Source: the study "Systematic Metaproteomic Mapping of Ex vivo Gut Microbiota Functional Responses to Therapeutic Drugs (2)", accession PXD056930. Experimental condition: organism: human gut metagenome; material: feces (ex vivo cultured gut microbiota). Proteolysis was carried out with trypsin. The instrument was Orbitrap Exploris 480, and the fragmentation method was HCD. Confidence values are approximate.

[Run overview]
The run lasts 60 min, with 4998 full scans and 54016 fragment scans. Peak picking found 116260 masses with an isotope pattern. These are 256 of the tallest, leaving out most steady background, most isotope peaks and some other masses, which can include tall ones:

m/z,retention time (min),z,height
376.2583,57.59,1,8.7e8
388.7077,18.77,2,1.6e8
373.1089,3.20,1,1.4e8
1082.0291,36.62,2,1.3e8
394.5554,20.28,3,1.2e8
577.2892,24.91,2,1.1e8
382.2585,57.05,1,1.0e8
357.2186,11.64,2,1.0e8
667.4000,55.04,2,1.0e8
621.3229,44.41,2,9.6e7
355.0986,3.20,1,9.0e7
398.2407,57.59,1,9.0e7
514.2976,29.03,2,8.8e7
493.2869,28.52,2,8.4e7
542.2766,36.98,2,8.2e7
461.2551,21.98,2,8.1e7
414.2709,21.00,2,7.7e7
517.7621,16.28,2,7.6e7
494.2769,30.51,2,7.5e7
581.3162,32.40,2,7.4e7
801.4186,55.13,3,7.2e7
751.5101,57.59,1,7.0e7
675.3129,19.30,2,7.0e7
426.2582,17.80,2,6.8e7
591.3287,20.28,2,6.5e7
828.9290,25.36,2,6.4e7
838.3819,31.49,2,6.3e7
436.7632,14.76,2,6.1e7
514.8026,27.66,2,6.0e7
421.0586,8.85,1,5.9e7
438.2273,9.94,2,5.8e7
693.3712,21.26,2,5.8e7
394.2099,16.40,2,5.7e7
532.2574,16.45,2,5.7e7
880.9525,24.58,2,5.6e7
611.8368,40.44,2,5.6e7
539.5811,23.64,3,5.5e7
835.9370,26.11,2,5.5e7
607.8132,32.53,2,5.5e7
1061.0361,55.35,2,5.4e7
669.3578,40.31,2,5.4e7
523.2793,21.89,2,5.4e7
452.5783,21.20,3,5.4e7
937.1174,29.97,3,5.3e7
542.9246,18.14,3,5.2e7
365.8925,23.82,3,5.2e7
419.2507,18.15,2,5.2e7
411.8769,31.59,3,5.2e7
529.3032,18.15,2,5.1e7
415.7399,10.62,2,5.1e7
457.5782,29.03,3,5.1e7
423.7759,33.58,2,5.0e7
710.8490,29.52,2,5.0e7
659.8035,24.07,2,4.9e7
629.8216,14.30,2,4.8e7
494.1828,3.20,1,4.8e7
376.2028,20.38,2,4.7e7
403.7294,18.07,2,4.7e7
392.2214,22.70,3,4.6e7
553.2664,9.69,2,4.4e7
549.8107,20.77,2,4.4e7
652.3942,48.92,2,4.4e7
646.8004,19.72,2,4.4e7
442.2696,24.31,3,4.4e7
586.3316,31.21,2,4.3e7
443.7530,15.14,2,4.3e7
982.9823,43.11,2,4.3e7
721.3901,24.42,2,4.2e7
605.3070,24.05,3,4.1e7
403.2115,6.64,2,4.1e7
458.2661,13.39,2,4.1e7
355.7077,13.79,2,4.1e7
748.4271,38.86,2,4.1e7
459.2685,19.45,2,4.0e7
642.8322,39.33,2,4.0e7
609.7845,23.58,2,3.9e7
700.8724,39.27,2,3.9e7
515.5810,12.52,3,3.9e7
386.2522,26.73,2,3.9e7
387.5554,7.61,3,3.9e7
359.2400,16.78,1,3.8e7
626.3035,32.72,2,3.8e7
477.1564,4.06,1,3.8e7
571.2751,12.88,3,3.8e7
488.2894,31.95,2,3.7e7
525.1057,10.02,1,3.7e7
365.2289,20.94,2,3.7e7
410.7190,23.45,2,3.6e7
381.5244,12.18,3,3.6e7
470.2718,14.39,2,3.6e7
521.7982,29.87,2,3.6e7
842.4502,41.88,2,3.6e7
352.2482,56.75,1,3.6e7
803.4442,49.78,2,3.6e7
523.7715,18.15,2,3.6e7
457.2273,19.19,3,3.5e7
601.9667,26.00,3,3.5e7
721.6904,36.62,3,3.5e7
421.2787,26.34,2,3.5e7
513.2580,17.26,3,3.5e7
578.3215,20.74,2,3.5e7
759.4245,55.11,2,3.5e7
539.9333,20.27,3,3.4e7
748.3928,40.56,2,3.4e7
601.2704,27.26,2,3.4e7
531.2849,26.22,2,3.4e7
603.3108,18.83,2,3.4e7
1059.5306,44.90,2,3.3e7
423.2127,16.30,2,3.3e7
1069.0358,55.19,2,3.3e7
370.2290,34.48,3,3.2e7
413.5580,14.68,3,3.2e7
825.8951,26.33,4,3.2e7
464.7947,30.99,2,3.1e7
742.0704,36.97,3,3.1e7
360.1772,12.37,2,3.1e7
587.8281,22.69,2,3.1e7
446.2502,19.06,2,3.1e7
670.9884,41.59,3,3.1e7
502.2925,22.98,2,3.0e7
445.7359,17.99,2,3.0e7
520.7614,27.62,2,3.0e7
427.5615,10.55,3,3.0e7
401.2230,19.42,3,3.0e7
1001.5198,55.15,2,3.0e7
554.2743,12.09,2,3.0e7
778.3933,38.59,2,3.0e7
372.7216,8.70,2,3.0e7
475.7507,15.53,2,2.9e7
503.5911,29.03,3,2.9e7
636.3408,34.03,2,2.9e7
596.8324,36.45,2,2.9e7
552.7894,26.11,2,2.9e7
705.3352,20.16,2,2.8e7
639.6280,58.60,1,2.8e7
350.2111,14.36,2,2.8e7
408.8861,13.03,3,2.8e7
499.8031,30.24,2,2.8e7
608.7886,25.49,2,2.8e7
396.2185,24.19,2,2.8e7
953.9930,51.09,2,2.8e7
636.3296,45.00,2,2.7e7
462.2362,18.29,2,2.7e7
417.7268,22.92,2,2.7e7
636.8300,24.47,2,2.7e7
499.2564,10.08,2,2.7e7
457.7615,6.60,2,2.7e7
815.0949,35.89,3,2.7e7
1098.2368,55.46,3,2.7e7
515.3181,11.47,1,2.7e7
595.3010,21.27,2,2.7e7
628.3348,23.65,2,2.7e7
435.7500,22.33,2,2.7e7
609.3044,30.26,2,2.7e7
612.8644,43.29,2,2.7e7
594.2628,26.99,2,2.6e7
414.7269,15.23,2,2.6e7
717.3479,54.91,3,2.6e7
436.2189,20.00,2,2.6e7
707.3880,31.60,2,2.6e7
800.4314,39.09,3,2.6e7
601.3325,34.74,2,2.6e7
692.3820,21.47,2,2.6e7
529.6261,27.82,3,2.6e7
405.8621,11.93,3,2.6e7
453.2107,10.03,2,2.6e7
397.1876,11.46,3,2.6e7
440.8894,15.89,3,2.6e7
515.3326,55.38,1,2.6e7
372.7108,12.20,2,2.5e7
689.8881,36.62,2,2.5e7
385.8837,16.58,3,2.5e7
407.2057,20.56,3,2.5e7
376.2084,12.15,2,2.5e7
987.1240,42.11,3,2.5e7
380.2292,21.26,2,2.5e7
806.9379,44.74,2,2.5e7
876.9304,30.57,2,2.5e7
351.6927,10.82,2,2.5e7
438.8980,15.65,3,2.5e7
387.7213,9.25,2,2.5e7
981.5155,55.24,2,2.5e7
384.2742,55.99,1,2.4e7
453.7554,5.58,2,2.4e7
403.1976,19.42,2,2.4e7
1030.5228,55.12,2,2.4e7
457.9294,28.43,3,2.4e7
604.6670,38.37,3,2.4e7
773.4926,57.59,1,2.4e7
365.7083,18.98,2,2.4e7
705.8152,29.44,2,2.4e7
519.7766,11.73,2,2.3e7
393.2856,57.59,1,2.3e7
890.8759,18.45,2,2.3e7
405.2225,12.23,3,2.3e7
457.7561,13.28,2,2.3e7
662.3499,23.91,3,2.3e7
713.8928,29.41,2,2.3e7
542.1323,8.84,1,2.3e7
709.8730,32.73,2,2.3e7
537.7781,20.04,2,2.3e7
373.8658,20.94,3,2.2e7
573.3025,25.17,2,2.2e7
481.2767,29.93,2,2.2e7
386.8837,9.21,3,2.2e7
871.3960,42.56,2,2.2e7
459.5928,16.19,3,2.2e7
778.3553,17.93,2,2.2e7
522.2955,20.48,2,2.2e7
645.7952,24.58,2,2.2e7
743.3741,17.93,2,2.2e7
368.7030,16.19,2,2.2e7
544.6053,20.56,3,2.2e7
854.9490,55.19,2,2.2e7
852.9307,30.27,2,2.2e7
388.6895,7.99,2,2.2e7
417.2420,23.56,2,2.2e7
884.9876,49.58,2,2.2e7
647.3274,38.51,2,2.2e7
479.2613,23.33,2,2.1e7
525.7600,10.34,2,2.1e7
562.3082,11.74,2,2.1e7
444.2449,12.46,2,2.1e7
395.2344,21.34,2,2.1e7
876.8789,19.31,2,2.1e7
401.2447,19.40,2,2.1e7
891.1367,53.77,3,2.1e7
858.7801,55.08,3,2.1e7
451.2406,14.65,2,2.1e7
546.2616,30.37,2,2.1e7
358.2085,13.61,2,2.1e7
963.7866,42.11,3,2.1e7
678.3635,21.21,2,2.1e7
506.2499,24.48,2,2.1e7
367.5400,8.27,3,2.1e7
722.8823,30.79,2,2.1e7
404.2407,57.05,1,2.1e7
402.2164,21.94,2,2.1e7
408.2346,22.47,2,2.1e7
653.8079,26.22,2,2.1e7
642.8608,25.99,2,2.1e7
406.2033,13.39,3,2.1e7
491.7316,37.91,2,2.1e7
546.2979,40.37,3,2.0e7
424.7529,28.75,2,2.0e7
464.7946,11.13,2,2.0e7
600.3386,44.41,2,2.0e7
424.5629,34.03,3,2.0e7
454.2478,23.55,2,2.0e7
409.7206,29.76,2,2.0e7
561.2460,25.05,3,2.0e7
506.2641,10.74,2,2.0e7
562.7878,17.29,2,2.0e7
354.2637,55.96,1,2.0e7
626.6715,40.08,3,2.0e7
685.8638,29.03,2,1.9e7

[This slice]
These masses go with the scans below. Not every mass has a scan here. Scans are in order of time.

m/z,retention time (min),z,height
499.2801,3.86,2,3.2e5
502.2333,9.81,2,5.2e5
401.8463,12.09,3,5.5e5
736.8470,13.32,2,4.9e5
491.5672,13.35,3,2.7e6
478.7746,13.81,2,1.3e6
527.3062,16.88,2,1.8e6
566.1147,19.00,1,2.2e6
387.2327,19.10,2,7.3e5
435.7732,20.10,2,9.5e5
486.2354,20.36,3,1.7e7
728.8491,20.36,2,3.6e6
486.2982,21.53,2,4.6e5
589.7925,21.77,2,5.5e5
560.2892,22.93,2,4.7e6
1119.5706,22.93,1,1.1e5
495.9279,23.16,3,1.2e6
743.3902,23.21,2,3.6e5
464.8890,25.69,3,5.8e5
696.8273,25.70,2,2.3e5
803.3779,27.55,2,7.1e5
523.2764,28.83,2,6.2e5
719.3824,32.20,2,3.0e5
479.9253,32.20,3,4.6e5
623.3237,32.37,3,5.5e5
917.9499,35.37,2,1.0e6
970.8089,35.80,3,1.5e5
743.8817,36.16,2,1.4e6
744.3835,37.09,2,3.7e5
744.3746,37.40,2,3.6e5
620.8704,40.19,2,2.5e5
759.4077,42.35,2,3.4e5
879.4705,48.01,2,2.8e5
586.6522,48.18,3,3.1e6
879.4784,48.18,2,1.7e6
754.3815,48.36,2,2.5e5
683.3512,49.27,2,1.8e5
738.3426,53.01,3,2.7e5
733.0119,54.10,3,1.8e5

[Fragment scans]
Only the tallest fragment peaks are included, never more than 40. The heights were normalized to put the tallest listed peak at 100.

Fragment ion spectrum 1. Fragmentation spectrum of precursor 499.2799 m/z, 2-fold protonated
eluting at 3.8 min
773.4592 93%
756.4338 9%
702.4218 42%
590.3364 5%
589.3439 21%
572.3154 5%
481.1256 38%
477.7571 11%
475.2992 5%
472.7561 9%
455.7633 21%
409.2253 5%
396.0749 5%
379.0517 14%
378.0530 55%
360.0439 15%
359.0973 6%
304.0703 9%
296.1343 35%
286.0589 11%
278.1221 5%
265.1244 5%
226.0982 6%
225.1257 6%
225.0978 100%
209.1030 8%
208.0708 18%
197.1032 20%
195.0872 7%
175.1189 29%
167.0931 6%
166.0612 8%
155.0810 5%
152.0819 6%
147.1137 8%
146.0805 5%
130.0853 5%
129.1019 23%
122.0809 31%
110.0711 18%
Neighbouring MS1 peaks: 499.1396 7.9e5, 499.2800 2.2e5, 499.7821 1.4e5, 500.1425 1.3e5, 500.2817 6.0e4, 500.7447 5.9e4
Leading candidate: SHALNATKR
Posterior probability: 95%
Fragment ions: b(2) (225.0978), y(7) (773.4592), y(6) (702.4218), b(3) (296.1343), y(1) (175.1189), y(5) (589.3439), y(8)++ (455.7633), a(2) (197.1032), imm H (110.0711), y(7)-NH3 (756.4338), internal HA (209.1030), y(4) (475.2992), b(3)-H2O (278.1221), y(5)-NH3 (572.3154), b(4) (409.2253)

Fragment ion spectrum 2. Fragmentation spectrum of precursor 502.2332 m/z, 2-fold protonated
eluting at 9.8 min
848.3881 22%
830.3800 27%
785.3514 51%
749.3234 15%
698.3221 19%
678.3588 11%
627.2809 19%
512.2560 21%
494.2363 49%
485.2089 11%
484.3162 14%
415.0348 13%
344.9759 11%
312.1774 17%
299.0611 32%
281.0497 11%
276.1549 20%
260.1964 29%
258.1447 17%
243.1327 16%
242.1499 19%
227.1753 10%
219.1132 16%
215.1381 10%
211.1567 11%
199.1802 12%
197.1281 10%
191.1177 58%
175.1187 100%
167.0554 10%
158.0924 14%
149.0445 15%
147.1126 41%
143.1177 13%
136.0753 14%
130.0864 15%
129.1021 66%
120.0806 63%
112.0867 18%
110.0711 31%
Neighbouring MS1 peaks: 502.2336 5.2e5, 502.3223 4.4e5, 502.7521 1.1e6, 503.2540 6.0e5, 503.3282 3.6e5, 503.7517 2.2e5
Leading candidate: AFSADAEHR
Posterior probability: 99%
Fragment ions: y(1) (175.1187), imm F (120.0806), a(2) (191.1177), y(7) (785.3514), imm H (110.0711), y(4) (512.2560), y(6) (698.3221), y(5) (627.2809), imm R-NH3 (112.0867), y(2) (312.1774), b(2) (219.1132), y(1)-NH3 (158.0924)

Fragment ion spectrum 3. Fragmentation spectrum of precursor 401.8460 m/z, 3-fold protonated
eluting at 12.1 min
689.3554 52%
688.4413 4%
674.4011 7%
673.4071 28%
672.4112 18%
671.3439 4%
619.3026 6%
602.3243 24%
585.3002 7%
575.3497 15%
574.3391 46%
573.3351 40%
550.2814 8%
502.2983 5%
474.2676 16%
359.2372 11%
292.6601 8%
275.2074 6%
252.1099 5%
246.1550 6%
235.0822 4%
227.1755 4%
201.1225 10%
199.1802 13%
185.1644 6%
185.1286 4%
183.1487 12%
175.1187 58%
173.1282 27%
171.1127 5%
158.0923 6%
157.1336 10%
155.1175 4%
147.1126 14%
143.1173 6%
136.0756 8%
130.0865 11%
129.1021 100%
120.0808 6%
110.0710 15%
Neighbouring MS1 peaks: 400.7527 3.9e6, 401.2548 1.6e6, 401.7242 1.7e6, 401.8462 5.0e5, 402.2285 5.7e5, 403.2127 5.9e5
Leading candidate: VLC(+57.02)EMGHSDR
Posterior probability: 60%
Next best: none of these [40%]
Fragment ions: y(1) (175.1187), imm H (110.0710), y(1)-NH3 (158.0923), a(2) (185.1644)

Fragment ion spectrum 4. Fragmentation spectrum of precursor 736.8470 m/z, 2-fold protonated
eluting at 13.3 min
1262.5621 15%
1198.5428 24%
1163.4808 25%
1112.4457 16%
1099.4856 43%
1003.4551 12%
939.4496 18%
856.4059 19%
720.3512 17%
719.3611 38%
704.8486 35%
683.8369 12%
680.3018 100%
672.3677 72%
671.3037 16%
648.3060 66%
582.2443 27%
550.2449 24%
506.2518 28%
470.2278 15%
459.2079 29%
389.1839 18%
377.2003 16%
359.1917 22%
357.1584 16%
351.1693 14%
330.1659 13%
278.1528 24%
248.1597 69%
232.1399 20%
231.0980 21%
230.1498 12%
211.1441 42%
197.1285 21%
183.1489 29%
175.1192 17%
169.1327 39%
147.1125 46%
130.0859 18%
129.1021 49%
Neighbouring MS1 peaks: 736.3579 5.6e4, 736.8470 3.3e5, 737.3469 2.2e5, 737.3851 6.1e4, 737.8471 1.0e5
Leading candidate: IPVC(+57.02)M(+15.99)HNVEETK
Posterior probability: 99%
Fragment ions: y(11)++ (680.3018), y(2) (248.1597), y(11)-CH4SO++ (648.3060), y(1)-H2O (129.1021), y(1) (147.1125), y(9)-CH4SO (1099.4856), b(2) (211.1441), internal PV-CO (169.1327), y(6) (719.3611), parent-CH4SO++ (704.8486), internal VEET (459.2079), a(2) (183.1489), y(4) (506.2518), y(9)++ (582.2443), y(9) (1163.4808), y(9)-CH4SO++ (550.2449), y(3)-H2O (359.1917), internal PV (197.1285), internal ET (231.0980), y(7) (856.4059), y(8)-CH4SO (939.4496), y(1)-NH3 (130.0859), y(3) (377.2003), y(11)-H2O++ (671.3037), internal PVC(+57.02) (357.1584), y(10) (1262.5621), y(2)-H2O (230.1498), y(8) (1003.4551)

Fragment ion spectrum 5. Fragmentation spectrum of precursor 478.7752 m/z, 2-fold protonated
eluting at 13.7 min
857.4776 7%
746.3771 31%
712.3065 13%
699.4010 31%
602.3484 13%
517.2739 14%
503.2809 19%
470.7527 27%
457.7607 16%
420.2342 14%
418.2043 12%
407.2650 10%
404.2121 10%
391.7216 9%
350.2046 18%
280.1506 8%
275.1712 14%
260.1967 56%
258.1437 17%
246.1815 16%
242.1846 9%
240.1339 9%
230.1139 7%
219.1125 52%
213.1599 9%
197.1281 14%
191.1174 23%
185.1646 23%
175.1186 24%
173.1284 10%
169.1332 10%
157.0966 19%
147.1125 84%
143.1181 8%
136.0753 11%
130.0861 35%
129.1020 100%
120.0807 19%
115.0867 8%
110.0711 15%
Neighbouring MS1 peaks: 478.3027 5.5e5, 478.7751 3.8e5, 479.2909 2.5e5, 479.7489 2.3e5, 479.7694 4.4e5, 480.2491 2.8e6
Leading candidate: VGVPTVEGAK
Posterior probability: 99%
Fragment ions: a(2) (129.1020), y(1) (147.1125), y(1)-NH3 (130.0861), y(5) (503.2809), b(2) (157.0966), y(3)-NH3 (258.1437), y(9)-H2O++ (420.2342), y(3) (275.1712), y(4) (404.2121), y(8)-H2O++ (391.7216), y(9) (857.4776)

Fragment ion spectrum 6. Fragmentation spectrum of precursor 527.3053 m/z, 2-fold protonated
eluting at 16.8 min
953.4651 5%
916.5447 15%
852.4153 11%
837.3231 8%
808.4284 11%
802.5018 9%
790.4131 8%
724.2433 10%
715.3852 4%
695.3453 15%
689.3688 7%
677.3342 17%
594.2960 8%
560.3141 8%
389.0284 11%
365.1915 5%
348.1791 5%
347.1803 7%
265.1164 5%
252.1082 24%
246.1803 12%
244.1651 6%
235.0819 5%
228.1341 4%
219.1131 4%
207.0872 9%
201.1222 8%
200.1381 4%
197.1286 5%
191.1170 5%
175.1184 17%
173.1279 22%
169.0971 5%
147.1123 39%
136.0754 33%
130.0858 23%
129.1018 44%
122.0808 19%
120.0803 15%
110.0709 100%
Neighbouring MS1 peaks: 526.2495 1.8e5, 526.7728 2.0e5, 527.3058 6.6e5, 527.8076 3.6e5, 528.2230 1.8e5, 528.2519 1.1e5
Leading candidate: HNLTGATLVK
Posterior probability: 99%
Fragment ions: imm H (110.0709), y(1)-H2O (129.1018), y(1) (147.1123), b(2) (252.1082), y(1)-NH3 (130.0858), b(7)-H2O (677.3342), y(9) (916.5447), b(7) (695.3453), y(2) (246.1803), b(8) (808.4284), y(8) (802.5018), b(8)-H2O (790.4131), b(6) (594.2960), b(3)-H2O (347.1803), b(7)++ (348.1791), b(2)-NH3 (235.0819), b(3) (365.1915), internal NL-CO (200.1381), internal NL (228.1341)

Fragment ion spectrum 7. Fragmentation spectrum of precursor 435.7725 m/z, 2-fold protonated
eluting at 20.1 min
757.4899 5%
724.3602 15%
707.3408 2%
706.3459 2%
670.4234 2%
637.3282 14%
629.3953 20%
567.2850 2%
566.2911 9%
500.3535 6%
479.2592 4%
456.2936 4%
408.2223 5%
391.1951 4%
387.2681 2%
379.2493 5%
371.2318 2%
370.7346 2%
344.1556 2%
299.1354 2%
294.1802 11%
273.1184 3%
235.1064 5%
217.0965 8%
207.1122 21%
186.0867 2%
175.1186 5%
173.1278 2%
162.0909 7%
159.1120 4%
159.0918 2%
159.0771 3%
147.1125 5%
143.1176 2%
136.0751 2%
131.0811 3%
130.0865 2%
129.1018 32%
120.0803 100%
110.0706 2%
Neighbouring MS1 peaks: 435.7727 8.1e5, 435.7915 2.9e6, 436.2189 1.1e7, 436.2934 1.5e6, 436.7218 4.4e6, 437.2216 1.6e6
Leading candidate: LSLITAPR
Posterior probability: 30%
Next best: VTTIIAPR [20%]; none of these [50%]
Different peptides fit this precursor.
Fragment ions (top candidate): y(1) (175.1186), y(6) (670.4234), a(2) (173.1278)

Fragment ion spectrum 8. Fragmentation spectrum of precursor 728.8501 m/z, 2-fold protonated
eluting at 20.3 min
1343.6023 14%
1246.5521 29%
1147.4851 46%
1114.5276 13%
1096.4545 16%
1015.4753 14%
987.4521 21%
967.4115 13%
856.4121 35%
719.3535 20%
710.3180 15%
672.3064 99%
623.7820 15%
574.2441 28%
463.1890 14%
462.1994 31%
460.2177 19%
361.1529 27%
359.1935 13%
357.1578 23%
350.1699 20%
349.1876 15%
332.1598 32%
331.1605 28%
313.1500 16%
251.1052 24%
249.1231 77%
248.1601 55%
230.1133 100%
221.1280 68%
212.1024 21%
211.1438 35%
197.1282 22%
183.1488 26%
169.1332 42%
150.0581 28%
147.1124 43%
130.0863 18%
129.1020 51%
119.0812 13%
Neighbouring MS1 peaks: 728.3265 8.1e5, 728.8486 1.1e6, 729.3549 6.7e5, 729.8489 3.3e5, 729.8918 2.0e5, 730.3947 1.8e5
Relative to scan 4, this peptide measures about 15.99 Da lighter. Shared peaks include scan 4's b(2), y(1), y(2), y(6) and y(7). Shifted by that mass, divided by the ion's charge: scan 4's y(8) to 987.4521, y(9) to 1147.4851, y(9)++ to 574.2441, y(10) to 1246.5521, y(11)++ to 672.3064.
Leading candidate: IPVC(+57.02)MHNVEETK
Posterior probability: 99%
Fragment ions: y(11)++ (672.3064), y(2) (248.1601), y(1)-H2O (129.1020), y(9) (1147.4851), y(1) (147.1124), internal PV-CO (169.1332), b(2) (211.1438), y(7) (856.4121), y(10) (1246.5521), y(9)++ (574.2441), a(2) (183.1488), internal PVC(+57.02) (357.1578), internal PV (197.1282), y(8) (987.4521), y(6) (719.3535), y(1)-NH3 (130.0863), y(10)++ (623.7820), y(11) (1343.6023), y(3)-H2O (359.1935)

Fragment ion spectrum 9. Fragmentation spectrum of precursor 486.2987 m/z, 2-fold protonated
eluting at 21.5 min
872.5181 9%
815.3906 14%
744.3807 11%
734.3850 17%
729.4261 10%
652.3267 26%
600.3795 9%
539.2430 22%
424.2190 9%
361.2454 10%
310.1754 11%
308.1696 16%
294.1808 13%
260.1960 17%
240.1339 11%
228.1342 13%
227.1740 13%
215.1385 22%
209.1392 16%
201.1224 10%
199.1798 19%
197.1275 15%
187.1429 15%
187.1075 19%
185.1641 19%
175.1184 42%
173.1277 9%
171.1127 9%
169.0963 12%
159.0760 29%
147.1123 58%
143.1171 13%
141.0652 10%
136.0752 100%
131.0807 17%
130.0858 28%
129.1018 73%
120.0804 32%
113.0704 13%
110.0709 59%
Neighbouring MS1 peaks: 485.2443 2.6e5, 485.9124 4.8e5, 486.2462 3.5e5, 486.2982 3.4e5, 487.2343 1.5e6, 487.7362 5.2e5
Leading candidate: VNGQVITIK
Posterior probability: 90%
Fragment ions: y(1)-H2O (129.1018), y(1) (147.1123), y(1)-NH3 (130.0858), y(2) (260.1960), y(3) (361.2454), y(8) (872.5181)
Probable second peptide in the scan: GTYLDNYK (2+, m/z 487.24): b(2) (159.0760), y(2) (310.1754), y(3) (424.2190), y(4) (539.2430), y(5) (652.3267), y(6) (815.3906)

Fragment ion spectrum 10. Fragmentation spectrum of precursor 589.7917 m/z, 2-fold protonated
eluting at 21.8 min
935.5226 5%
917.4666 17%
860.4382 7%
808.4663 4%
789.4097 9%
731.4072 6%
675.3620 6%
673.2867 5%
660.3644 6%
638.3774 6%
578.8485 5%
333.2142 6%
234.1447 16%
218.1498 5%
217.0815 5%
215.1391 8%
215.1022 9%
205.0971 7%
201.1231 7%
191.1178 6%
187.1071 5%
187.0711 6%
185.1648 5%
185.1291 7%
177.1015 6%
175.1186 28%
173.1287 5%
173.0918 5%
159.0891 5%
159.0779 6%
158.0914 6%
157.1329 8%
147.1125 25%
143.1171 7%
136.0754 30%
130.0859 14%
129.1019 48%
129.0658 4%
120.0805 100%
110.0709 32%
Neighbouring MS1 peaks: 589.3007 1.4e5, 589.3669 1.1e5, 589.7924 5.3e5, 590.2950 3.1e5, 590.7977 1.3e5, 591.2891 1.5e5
Leading candidate: GGFGANNDLVSK
Posterior probability: 99%
Fragment ions: imm F (120.0805), y(1)-H2O (129.1019), y(1) (147.1125), y(9) (917.4666), y(2) (234.1447), y(1)-NH3 (130.0859), y(7) (789.4097), y(8) (860.4382), internal GF (205.0971), y(6) (675.3620), y(3) (333.2142), internal GF-CO (177.1015), internal VS (187.1071), internal GA (129.0658)

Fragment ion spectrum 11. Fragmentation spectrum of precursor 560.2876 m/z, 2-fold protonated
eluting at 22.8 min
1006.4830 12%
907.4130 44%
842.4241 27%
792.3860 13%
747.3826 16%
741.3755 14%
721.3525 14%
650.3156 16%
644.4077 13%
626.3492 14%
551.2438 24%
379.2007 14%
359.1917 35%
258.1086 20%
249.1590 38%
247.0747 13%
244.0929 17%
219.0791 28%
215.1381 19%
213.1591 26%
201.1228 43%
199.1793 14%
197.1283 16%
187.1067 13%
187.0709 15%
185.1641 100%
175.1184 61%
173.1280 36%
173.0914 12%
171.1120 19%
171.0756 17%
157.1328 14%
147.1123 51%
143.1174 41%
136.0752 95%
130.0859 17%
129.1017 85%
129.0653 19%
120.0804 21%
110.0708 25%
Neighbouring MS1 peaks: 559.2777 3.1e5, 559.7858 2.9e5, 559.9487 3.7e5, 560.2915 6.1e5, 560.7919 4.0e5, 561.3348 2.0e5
Leading candidate: LVDAAVGDMTK
Posterior probability: 99%
Fragment ions: a(2) (185.1641), y(1)-H2O (129.1017), y(1) (147.1123), y(9) (907.4130), b(2) (213.1591), y(5) (551.2438), internal DAA (258.1086), y(1)-NH3 (130.0859), y(6) (650.3156), b(7) (626.3492), y(3) (379.2007), y(7) (721.3525), b(8) (741.3755), y(8) (792.3860), y(10) (1006.4830)

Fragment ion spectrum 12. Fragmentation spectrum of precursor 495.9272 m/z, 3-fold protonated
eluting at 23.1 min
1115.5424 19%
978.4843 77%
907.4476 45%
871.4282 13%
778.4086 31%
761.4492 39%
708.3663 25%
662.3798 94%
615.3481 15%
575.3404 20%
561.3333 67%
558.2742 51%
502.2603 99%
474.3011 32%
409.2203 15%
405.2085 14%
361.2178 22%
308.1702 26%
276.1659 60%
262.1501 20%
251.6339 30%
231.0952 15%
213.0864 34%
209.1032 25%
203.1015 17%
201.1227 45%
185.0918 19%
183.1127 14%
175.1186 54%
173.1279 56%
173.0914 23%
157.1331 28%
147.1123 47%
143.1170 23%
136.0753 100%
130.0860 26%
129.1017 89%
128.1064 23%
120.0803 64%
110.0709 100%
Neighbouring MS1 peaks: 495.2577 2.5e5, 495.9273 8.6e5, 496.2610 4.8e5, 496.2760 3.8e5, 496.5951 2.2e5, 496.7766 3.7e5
Leading candidate: VTAVHAEYLPETR
Posterior probability: 99%
Fragment ions: imm Y (136.0753), imm H (110.0709), y(4) (502.2603), y(8) (978.4843), y(2) (276.1659), a(2) (173.1279), y(1) (175.1186), y(9)++ (558.2742), b(2) (201.1227), y(7) (907.4476), internal ET-H2O (213.0864), y(6) (778.4086), y(4)++ (251.6339), internal AVH (308.1702), b(7) (708.3663), internal HA (209.1032), internal TA (173.0914), y(9) (1115.5424), internal ET-CO (203.1015), y(5) (615.3481), internal TAVH (409.2203), internal ET (231.0952), y(3) (405.2085), b(2)-H2O (183.1127), b(8) (871.4282)

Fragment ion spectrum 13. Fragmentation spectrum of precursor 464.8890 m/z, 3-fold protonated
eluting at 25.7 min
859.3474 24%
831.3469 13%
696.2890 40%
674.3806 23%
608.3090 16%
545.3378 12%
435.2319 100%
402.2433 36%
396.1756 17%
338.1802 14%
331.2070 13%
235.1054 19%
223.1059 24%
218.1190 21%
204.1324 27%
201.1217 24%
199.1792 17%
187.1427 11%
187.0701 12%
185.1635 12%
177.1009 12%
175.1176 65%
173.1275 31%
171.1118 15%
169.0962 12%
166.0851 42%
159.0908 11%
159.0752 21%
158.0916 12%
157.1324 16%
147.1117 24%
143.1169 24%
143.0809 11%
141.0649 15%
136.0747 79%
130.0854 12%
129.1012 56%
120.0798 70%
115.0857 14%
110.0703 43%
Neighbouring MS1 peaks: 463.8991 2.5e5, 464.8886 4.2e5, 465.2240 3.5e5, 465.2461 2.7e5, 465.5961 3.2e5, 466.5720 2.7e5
Leading candidate: ASDHGLDYVPYR
Posterior probability: 99%
Fragment ions: y(3) (435.2319), imm Y (136.0747), y(1) (175.1176), imm H (110.0703), b(7) (696.2890), internal GL-CO (143.1169), b(8) (859.3474), y(3)++ (218.1190), b(2) (159.0752), internal GL (171.1118), b(2)-H2O (141.0649), y(2) (338.1802), y(1)-NH3 (158.0916)

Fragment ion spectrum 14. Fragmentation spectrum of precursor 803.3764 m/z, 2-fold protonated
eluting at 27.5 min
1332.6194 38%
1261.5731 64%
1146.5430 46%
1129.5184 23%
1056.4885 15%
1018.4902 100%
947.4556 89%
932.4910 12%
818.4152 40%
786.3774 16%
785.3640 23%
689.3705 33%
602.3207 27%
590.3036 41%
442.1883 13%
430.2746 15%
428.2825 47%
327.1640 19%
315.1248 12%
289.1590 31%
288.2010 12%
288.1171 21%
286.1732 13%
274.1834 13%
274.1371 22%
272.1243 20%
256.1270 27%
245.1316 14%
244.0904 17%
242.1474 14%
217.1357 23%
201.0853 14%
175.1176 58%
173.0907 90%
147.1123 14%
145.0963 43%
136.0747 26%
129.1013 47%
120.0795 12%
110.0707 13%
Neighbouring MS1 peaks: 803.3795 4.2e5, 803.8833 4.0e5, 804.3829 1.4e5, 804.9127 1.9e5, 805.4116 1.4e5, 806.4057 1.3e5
Leading candidate: TATADQAEEVCAQIR
Posterior probability: 99%
Fragment ions: y(9) (1018.4902), b(2) (173.0907), y(8) (947.4556), y(11) (1261.5731), y(1) (175.1176), y(10) (1146.5430), a(2) (145.0963), y(5) (590.3036), y(7) (818.4152), y(12) (1332.6194), y(6) (689.3705), b(3)-H2O (256.1270), y(10)-NH3 (1129.5184), b(3) (274.1371), internal TAD (288.1171), b(4)-H2O (327.1640), internal DQ (244.0904), internal AE (201.0853), internal QI (242.1474), b(5)-H2O (442.1883), y(2) (288.2010), internal ADQ (315.1248)

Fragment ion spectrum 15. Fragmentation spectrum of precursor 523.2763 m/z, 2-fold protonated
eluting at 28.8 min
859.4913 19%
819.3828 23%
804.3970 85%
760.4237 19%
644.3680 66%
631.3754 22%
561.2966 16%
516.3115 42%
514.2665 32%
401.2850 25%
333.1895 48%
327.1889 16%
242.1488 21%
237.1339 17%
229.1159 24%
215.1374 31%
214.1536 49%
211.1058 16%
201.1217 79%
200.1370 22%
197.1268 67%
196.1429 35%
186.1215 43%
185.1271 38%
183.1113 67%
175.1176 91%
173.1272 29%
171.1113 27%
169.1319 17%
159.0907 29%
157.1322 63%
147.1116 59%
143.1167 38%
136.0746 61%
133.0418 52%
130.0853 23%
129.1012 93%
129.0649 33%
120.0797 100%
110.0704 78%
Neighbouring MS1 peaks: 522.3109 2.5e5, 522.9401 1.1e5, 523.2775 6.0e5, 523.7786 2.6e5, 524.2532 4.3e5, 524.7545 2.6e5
Leading candidate: QIC(+57.02)GADLLR
Posterior probability: 85%
Next best: none of these [15%]
Fragment ions: y(1) (175.1176), y(7) (804.3970), y(6) (644.3680), imm C(cam) (133.0418), a(2) (214.1536), y(4) (516.3115), parent-H2O++ (514.2665), y(3) (401.2850), b(2) (242.1488)

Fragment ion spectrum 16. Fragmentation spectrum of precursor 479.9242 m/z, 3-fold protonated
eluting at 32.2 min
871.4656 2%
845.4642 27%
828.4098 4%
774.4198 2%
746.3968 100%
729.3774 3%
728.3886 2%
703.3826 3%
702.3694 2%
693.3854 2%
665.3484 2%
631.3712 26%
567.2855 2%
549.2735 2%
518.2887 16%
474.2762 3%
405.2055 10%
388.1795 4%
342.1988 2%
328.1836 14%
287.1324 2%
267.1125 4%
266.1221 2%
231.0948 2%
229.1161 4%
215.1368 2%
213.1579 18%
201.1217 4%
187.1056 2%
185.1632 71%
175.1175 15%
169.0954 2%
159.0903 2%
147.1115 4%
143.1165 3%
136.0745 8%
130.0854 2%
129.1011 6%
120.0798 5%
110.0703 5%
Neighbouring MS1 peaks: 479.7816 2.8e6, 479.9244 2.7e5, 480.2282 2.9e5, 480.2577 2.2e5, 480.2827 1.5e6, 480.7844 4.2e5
Leading candidate: HQSLTPATQWLR
Posterior probability: 90%
Fragment ions: y(1) (175.1175), imm H (110.0703), y(5) (703.3826), y(3) (474.2762), b(5)-H2O (549.2735), imm W (159.0903), b(2) (266.1221), y(7) (871.4656), b(5) (567.2855), y(6) (774.4198)

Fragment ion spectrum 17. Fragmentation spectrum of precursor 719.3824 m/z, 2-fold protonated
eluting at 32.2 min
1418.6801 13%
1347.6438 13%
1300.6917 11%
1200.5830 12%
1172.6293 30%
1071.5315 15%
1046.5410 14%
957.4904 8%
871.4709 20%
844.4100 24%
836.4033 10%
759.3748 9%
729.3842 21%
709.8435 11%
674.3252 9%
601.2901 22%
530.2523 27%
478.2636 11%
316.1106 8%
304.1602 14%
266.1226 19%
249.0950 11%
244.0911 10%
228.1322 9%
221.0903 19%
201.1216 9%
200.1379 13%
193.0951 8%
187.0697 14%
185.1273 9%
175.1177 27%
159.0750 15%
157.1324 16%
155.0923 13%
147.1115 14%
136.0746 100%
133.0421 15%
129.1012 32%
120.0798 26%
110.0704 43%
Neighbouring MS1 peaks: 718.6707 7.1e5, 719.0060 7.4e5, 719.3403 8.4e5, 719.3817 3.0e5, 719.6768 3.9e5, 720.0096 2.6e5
Same neutral mass as scan 16, at another charge and at about the same time. The peaks in common include scan 16's b(2), y(1) and y(7).
Leading candidate: HQSLTPATQWLR
Posterior probability: 90%
Fragment ions: imm H (110.0704), y(10) (1172.6293), y(1) (175.1177), y(7) (871.4709), b(2) (266.1226), b(2)-NH3 (249.0950), y(11) (1300.6917)

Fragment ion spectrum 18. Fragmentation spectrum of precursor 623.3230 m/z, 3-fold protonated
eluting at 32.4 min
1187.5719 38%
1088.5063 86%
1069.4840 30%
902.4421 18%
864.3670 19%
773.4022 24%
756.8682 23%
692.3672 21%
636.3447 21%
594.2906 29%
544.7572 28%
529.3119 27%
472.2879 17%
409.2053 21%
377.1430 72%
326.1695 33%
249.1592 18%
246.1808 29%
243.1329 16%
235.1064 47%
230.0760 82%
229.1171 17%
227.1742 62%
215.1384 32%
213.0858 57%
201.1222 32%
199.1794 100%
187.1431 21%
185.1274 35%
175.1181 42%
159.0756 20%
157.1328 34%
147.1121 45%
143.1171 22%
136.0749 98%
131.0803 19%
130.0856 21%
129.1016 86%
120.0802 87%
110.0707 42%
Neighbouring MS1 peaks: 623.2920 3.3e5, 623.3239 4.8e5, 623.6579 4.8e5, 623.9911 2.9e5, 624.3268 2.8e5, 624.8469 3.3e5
Leading candidate: ILEPDIVGEEHYQVAR
Posterior probability: 99%
Fragment ions: a(2) (199.1794), imm Y (136.0749), y(9) (1088.5063), b(2) (227.1742), imm H (110.0707), y(1) (175.1181), y(10) (1187.5719), internal PDI (326.1695), y(10)++ (594.2906), y(9)++ (544.7572), y(6) (773.4022), y(13)++ (756.8682), y(5) (636.3447), y(7) (902.4421)

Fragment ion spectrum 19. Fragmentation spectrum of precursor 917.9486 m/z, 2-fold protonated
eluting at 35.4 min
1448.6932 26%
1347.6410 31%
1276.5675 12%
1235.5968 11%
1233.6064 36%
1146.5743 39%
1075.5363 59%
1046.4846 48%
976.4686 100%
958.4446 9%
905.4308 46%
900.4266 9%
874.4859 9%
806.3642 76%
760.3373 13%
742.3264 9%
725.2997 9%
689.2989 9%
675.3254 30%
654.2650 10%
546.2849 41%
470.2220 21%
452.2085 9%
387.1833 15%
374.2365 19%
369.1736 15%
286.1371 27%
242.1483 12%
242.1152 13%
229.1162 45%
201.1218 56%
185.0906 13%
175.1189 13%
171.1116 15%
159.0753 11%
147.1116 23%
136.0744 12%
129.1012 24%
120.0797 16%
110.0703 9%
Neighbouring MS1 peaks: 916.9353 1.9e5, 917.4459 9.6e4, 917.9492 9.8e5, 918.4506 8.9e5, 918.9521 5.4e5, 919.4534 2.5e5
Leading candidate: DLGTTNSAVAVMEGDNIK
Posterior probability: 99%
Fragment ions: y(9) (976.4686), y(7) (806.3642), y(10) (1075.5363), a(2) (201.1218), y(8) (905.4308), b(2) (229.1162), y(5) (546.2849), y(11) (1146.5743), y(12) (1233.6064), y(13) (1347.6410), y(6) (675.3254), b(3) (286.1371), y(14) (1448.6932), y(1)-H2O (129.1012), y(1) (147.1116), b(5)-H2O (470.2220), y(3) (374.2365), b(4) (387.1833), b(4)-H2O (369.1736), internal LG (171.1116), b(8) (760.3373), internal AVA (242.1483), internal GT (159.0753), b(8)-H2O (742.3264), b(7) (689.2989)

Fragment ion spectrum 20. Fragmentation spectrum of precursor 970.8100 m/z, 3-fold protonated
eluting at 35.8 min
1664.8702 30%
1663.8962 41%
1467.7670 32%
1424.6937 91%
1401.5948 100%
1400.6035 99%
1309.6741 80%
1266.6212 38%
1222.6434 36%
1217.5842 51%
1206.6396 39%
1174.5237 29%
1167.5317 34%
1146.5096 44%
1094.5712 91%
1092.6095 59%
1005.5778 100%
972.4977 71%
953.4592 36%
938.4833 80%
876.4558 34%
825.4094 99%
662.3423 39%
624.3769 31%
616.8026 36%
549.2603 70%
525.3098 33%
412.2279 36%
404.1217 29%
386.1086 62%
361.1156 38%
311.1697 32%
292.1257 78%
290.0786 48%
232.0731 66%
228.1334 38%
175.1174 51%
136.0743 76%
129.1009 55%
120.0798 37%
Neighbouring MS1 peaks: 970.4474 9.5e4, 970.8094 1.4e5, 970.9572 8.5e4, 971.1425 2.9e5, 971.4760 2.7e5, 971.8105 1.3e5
Leading candidate: AC(+57.02)EESAEGQVVSPVNFNSPGQVVIAGHK
Posterior probability: 90%
Fragment ions: y(10) (1005.5778), b(2) (232.0731), y(11) (1092.6095), y(1)-H2O (129.1009), y(16) (1663.8962), y(12) (1206.6396), y(25)-H2O++ (1266.6212), b(3) (361.1156), imm F (120.0798), y(4) (412.2279), y(5) (525.3098), y(14) (1467.7670), internal PVN (311.1697), y(6) (624.3769)

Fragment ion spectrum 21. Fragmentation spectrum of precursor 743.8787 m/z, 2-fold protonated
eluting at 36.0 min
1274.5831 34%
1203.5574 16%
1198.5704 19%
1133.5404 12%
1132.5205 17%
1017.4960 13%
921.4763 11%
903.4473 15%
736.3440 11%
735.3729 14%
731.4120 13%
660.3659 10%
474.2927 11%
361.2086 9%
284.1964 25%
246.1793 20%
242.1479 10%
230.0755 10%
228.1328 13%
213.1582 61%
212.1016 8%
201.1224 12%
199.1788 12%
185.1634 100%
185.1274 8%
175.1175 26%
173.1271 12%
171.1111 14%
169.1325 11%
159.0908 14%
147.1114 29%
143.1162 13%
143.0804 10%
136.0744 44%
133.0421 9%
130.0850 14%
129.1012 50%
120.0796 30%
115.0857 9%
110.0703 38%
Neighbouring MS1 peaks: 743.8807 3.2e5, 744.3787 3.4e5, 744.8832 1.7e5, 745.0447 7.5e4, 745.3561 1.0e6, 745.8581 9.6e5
Leading candidate: IVAADNGDAWLDVK
Posterior probability: 98%
Fragment ions: a(2) (185.1634), b(2) (213.1582), y(1)-H2O (129.1012), y(12) (1274.5831), y(1) (147.1114), b(3) (284.1964), y(2) (246.1793), y(10) (1132.5205), y(11) (1203.5574), y(8) (903.4473), internal VA (171.1111), parent-NH3++ (735.3729), y(1)-NH3 (130.0850), imm W (159.0908), internal VA-CO (143.1162), y(6) (731.4120), y(9) (1017.4960), y(4) (474.2927), y(5) (660.3659), internal AA (143.0804), internal DN (230.0755), internal VAA (242.1479), internal AA-CO (115.0857), y(3) (361.2086)

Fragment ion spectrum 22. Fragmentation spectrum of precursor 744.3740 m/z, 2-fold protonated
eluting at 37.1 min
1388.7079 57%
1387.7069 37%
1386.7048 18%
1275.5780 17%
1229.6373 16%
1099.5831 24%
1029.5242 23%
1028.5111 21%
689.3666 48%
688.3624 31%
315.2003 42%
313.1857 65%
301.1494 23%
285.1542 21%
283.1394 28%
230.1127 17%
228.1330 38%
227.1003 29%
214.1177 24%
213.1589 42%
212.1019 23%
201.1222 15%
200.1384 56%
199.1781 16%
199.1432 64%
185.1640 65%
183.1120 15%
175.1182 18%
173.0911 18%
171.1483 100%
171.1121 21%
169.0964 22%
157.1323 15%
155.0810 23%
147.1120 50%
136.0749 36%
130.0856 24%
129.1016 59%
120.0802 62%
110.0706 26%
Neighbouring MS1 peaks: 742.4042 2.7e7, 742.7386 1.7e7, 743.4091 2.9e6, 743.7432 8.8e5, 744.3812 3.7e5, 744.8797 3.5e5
Leading candidate: IVAADN(+0.98)GDAWLDVK
Posterior probability: 25%
Next best: none of these [75%]
Fragment ions: a(2) (185.1640), y(1)-H2O (129.1016), y(1) (147.1120), b(2) (213.1589), y(1)-NH3 (130.0856), y(12) (1275.5780)

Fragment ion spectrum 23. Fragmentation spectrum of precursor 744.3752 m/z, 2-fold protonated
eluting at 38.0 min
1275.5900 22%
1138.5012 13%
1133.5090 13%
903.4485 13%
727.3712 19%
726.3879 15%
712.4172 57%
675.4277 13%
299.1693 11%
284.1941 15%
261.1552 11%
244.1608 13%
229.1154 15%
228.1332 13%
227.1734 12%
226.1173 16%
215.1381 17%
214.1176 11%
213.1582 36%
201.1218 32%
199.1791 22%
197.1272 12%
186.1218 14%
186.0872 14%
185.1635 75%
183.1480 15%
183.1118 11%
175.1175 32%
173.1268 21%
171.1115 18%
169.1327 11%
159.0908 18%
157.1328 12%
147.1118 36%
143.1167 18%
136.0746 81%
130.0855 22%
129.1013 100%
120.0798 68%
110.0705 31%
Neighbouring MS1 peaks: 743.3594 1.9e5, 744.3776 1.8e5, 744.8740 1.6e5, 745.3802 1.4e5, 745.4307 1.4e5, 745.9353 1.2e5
Relative to scan 21, this peptide measures about 0.99 Da heavier. Shared peaks include that scan's b(2), b(3), y(1) and y(8). Shifted by that mass: that scan's y(10) to 1133.5090, y(12) to 1275.5900.
Leading candidate: IVAADN(+0.98)GDAWLDVK
Posterior probability: 70%
Next best: none of these [30%]
Fragment ions: y(1)-H2O (129.1013), a(2) (185.1635), b(2) (213.1582), y(1) (147.1118), y(12) (1275.5900), y(1)-NH3 (130.0855), imm W (159.0908), b(3) (284.1941), y(8) (903.4485), y(10) (1133.5090)

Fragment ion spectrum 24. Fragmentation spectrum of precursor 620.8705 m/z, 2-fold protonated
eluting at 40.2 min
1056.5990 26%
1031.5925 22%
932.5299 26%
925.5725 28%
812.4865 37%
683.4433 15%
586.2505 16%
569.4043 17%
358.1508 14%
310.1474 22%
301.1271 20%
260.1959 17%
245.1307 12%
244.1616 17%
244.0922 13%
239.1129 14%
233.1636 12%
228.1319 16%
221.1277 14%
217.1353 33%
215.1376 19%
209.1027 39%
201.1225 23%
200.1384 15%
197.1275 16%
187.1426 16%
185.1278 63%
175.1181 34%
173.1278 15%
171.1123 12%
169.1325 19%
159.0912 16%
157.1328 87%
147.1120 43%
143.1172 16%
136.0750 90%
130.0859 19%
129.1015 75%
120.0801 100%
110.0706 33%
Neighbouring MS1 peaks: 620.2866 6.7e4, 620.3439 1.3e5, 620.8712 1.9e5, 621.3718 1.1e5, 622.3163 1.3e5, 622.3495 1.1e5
Leading candidate: ALMLENPVIIK
Posterior probability: 99%
Fragment ions: a(2) (157.1328), y(1)-H2O (129.1015), b(2) (185.1278), y(1) (147.1120), y(7) (812.4865), y(8) (925.5725), y(9) (1056.5990), y(1)-NH3 (130.0859), y(2) (260.1959), y(5) (569.4043), y(6) (683.4433)

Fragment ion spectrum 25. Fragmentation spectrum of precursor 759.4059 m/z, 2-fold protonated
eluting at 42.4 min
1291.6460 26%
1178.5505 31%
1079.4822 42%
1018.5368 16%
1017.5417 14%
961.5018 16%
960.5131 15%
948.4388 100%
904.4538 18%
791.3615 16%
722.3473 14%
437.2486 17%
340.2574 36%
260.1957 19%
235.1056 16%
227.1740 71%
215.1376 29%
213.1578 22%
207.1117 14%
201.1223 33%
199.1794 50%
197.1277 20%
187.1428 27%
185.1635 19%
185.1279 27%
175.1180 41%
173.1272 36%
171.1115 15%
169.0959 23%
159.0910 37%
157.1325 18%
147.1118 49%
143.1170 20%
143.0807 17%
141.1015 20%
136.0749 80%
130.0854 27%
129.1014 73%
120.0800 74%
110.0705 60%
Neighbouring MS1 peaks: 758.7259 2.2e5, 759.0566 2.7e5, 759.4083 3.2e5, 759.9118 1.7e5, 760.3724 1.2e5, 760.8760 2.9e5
Leading candidate: IIIVMPETMSVER
Posterior probability: 99%
Fragment ions: y(8) (948.4388), b(2) (227.1740), a(2) (199.1794), y(9) (1079.4822), y(1) (175.1180), b(3) (340.2574), y(10) (1178.5505), y(6) (722.3473)

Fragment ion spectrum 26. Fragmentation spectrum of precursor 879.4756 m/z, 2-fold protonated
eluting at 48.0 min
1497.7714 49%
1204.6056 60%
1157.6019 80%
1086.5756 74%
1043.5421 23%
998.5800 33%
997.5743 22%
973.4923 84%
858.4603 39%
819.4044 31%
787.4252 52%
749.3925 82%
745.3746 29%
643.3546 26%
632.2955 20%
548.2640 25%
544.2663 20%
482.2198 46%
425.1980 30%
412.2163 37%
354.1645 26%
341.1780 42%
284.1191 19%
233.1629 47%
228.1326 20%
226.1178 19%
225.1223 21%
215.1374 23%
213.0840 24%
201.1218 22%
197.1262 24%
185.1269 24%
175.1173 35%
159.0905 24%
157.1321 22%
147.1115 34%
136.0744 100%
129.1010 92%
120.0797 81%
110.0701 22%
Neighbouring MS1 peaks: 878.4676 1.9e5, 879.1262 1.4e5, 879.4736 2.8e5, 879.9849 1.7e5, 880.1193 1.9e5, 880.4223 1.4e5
Leading candidate: FLPDKAIDLIDEAAAR
Posterior probability: 99%
Fragment ions: y(9) (973.4923), y(14)++ (749.3925), imm F (120.0797), y(11) (1157.6019), y(10) (1086.5756), y(14) (1497.7714), a(2) (233.1629), internal PDK (341.1780), y(8) (858.4603), internal PDKA (412.2163), y(1) (175.1173), y(7) (745.3746), y(12)++ (643.3546), internal PD (213.0840), internal AI (185.1269), internal AI-CO (157.1321), y(6) (632.2955)

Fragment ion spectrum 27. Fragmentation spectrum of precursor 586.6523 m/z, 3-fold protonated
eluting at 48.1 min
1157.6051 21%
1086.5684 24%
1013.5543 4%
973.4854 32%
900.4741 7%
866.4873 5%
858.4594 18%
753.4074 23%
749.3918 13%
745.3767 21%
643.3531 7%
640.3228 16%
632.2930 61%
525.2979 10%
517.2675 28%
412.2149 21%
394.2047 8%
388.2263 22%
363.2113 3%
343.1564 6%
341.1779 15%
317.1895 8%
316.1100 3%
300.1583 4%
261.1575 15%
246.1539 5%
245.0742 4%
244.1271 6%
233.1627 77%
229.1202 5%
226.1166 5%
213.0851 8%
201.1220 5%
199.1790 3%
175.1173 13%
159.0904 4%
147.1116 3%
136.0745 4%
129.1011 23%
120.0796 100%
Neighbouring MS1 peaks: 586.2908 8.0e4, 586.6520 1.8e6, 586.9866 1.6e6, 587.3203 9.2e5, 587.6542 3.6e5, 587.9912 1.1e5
Same neutral mass as scan 26, in a different charge state and at about the same time. Shared peaks include scan 26's y(6), y(7), y(8), y(9), y(10), y(11), y(12)++ and y(14)++.
Leading candidate: FLPDKAIDLIDEAAAR
Posterior probability: 99%
Fragment ions: imm F (120.0796), a(2) (233.1627), y(6) (632.2930), y(9) (973.4854), y(5) (517.2675), y(10) (1086.5684), y(4) (388.2263), y(7) (745.3767), internal PDKA (412.2149), y(11) (1157.6051), y(8) (858.4594), internal PDKAID (640.3228), b(2) (261.1575), internal PDK (341.1779), y(14)++ (749.3918), y(1) (175.1173), internal PDKAI (525.2979), y(3) (317.1895), internal PD (213.0851), b(8) (900.4741), y(12)++ (643.3531), internal DK (244.1271), internal EAAA (343.1564), y(2) (246.1539), b(9) (1013.5543), internal DE (245.0742), internal DEA (316.1100)

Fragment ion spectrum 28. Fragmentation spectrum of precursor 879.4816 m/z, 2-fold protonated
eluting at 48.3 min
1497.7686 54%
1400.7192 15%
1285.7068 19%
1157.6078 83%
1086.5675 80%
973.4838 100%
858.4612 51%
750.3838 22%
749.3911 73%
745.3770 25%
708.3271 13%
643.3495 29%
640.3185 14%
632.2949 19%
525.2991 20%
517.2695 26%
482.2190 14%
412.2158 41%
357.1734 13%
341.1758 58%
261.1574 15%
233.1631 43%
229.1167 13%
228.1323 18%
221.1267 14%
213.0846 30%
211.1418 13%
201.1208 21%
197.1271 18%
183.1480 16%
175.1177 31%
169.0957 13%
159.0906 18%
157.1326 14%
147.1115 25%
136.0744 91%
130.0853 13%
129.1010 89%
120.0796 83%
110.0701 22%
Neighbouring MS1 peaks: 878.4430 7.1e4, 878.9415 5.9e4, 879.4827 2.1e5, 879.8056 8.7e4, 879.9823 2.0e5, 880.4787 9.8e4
The same precursor as scan 26 and at about the same time. Shared peaks include scan 26's y(7), y(8), y(9), y(10), y(11), y(12)++, y(14) and y(14)++.
Leading candidate: FLPDKAIDLIDEAAAR
Posterior probability: 90%
Fragment ions: y(9) (973.4838), y(11) (1157.6078), imm F (120.0796), y(10) (1086.5675), y(14)++ (749.3911), internal PDK (341.1758), y(14) (1497.7686), y(8) (858.4612), a(2) (233.1631), internal PDKA (412.2158), y(1) (175.1177), internal PD (213.0846), y(12)++ (643.3495), y(5) (517.2695), y(7) (745.3770), internal ID-CO (201.1208), internal PDKAI (525.2991), y(6) (632.2949), y(12) (1285.7068), internal LP-CO (183.1480), y(13) (1400.7192), b(2) (261.1574), internal ID (229.1167), internal LP (211.1418)

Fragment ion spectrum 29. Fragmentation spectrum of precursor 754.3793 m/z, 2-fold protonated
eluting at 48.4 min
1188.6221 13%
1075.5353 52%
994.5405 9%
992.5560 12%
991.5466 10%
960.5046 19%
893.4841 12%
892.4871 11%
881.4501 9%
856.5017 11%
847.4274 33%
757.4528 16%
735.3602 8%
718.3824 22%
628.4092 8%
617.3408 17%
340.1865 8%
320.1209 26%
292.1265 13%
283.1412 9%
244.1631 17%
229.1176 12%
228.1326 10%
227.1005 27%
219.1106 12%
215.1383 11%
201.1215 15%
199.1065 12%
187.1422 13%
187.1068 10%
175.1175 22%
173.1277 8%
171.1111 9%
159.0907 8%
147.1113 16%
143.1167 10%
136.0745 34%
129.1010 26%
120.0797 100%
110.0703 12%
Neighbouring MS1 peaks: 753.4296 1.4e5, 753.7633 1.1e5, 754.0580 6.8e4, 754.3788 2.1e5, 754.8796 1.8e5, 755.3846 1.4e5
Leading candidate: N(+0.98)GFIDIETPMLTR
Posterior probability: 95%
Fragment ions: imm F (120.0797), y(9) (1075.5353), y(7) (847.4274), b(3) (320.1209), y(6) (718.3824), y(1) (175.1175), y(8) (960.5046), y(5) (617.3408), internal ID-CO (201.1215), internal LT-CO (187.1422), y(10) (1188.6221), a(3) (292.1265), internal ID (229.1176), internal TP (199.1065), internal LT (215.1383), internal TP-CO (171.1111)

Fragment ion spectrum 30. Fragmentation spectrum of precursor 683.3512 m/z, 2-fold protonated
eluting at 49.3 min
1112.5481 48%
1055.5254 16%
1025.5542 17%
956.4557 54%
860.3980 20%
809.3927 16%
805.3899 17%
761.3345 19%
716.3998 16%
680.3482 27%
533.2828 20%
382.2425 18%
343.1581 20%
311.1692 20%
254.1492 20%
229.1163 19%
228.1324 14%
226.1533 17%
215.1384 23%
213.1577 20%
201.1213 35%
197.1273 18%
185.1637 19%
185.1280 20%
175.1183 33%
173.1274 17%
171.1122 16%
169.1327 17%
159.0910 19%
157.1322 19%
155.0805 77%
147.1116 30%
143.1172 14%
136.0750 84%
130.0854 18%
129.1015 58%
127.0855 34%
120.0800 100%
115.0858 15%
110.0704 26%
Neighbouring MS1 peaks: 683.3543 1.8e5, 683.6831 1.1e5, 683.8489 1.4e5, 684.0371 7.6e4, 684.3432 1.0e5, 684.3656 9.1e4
Leading candidate: no peptide assigned

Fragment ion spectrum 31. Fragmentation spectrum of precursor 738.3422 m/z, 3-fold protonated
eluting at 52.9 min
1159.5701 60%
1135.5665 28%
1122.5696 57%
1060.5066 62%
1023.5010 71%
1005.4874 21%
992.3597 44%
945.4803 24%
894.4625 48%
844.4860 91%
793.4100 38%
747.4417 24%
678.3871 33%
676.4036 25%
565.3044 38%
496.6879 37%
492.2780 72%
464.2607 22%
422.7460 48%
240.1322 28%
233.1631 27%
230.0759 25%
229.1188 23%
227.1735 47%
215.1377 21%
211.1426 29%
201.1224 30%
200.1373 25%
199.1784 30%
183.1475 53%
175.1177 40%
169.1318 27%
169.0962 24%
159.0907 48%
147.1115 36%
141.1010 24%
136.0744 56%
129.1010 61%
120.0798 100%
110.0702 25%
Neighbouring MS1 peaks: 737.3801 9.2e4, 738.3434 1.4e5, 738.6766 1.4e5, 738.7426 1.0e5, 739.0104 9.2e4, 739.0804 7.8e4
Leading candidate: M(+15.99)KDDAWNDVVETDLTAAFR
Posterior probability: 99%
Fragment ions: imm F (120.0798), y(9) (1023.5010), y(10) (1122.5696), y(8) (894.4625), imm W (159.0907), b(8) (992.3597), y(1) (175.1177), y(7) (793.4100), y(5) (565.3044), b(8)++ (496.6879), y(6) (678.3871), y(4) (464.2607), y(9)-H2O (1005.4874)
Probable second peptide in the scan: LFFETHAVDVPIPAALPTFK (3+, m/z 738.40): y(1) (147.1115), y(4) (492.2780), y(8) (844.4860), b(8) (945.4803), b(9) (1060.5066), b(10) (1159.5701)

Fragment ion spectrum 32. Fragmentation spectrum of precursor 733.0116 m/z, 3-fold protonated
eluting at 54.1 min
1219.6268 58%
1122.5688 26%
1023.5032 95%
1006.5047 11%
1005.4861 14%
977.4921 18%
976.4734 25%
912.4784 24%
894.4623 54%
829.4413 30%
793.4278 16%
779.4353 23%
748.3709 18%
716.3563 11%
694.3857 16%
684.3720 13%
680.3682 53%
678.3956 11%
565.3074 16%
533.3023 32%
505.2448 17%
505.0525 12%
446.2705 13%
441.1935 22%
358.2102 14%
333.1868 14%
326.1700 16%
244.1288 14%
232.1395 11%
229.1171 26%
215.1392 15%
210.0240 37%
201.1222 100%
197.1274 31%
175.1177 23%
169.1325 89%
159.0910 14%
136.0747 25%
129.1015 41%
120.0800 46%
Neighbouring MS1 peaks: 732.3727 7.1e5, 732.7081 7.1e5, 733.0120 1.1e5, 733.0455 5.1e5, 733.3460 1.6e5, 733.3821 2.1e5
Against scan 31, the neutral mass is about 15.99 Da lighter. Recurring here: that scan's y(1), y(5), y(6), y(7), y(8), y(9) and y(10).
Leading candidate: MKDDAWNDVVETDLTAAFR
Posterior probability: 90%
Fragment ions: y(9) (1023.5032), y(8) (894.4623), imm F (120.0800), y(10) (1122.5688), y(1) (175.1177), y(7) (793.4278), y(5) (565.3074), y(9)-H2O (1005.4861), imm W (159.0910), internal TAA (244.1288), y(6) (678.3956)

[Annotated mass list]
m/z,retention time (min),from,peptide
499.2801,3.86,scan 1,SHALNATKR
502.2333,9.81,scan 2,AFSADAEHR
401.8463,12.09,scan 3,VLC(+57.02)EMGHSDR (uncertain)
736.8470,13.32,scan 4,IPVC(+57.02)M(+15.99)HNVEETK
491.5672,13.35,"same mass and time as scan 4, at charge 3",IPVC(+57.02)M(+15.99)HNVEETK
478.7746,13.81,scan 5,VGVPTVEGAK
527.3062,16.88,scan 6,HNLTGATLVK
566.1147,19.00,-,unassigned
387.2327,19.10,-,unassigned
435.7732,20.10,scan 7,LSLITAPR (only a guess)
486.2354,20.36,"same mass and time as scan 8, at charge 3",IPVC(+57.02)MHNVEETK
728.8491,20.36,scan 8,IPVC(+57.02)MHNVEETK
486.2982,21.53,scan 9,VNGQVITIK
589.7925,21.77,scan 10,GGFGANNDLVSK
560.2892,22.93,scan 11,LVDAAVGDMTK
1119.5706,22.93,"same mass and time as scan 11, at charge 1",LVDAAVGDMTK
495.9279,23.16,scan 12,VTAVHAEYLPETR
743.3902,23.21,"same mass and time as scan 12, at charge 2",VTAVHAEYLPETR
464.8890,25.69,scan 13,ASDHGLDYVPYR
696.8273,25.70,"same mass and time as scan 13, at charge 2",ASDHGLDYVPYR
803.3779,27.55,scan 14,TATADQAEEVCAQIR
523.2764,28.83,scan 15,QIC(+57.02)GADLLR
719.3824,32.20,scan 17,HQSLTPATQWLR
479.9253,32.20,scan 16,HQSLTPATQWLR
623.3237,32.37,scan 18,ILEPDIVGEEHYQVAR
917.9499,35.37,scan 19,DLGTTNSAVAVMEGDNIK
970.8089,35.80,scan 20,AC(+57.02)EESAEGQVVSPVNFNSPGQVVIAGHK
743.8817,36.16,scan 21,IVAADNGDAWLDVK
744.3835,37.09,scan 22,IVAADN(+0.98)GDAWLDVK (only a guess)
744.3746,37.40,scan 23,IVAADN(+0.98)GDAWLDVK (uncertain)
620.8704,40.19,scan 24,ALMLENPVIIK
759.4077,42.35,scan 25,IIIVMPETMSVER
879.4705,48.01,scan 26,FLPDKAIDLIDEAAAR
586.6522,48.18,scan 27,FLPDKAIDLIDEAAAR
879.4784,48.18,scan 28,FLPDKAIDLIDEAAAR
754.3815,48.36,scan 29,N(+0.98)GFIDIETPMLTR
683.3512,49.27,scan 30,unassigned
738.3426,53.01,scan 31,M(+15.99)KDDAWNDVVETDLTAAFR
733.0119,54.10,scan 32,MKDDAWNDVVETDLTAAFR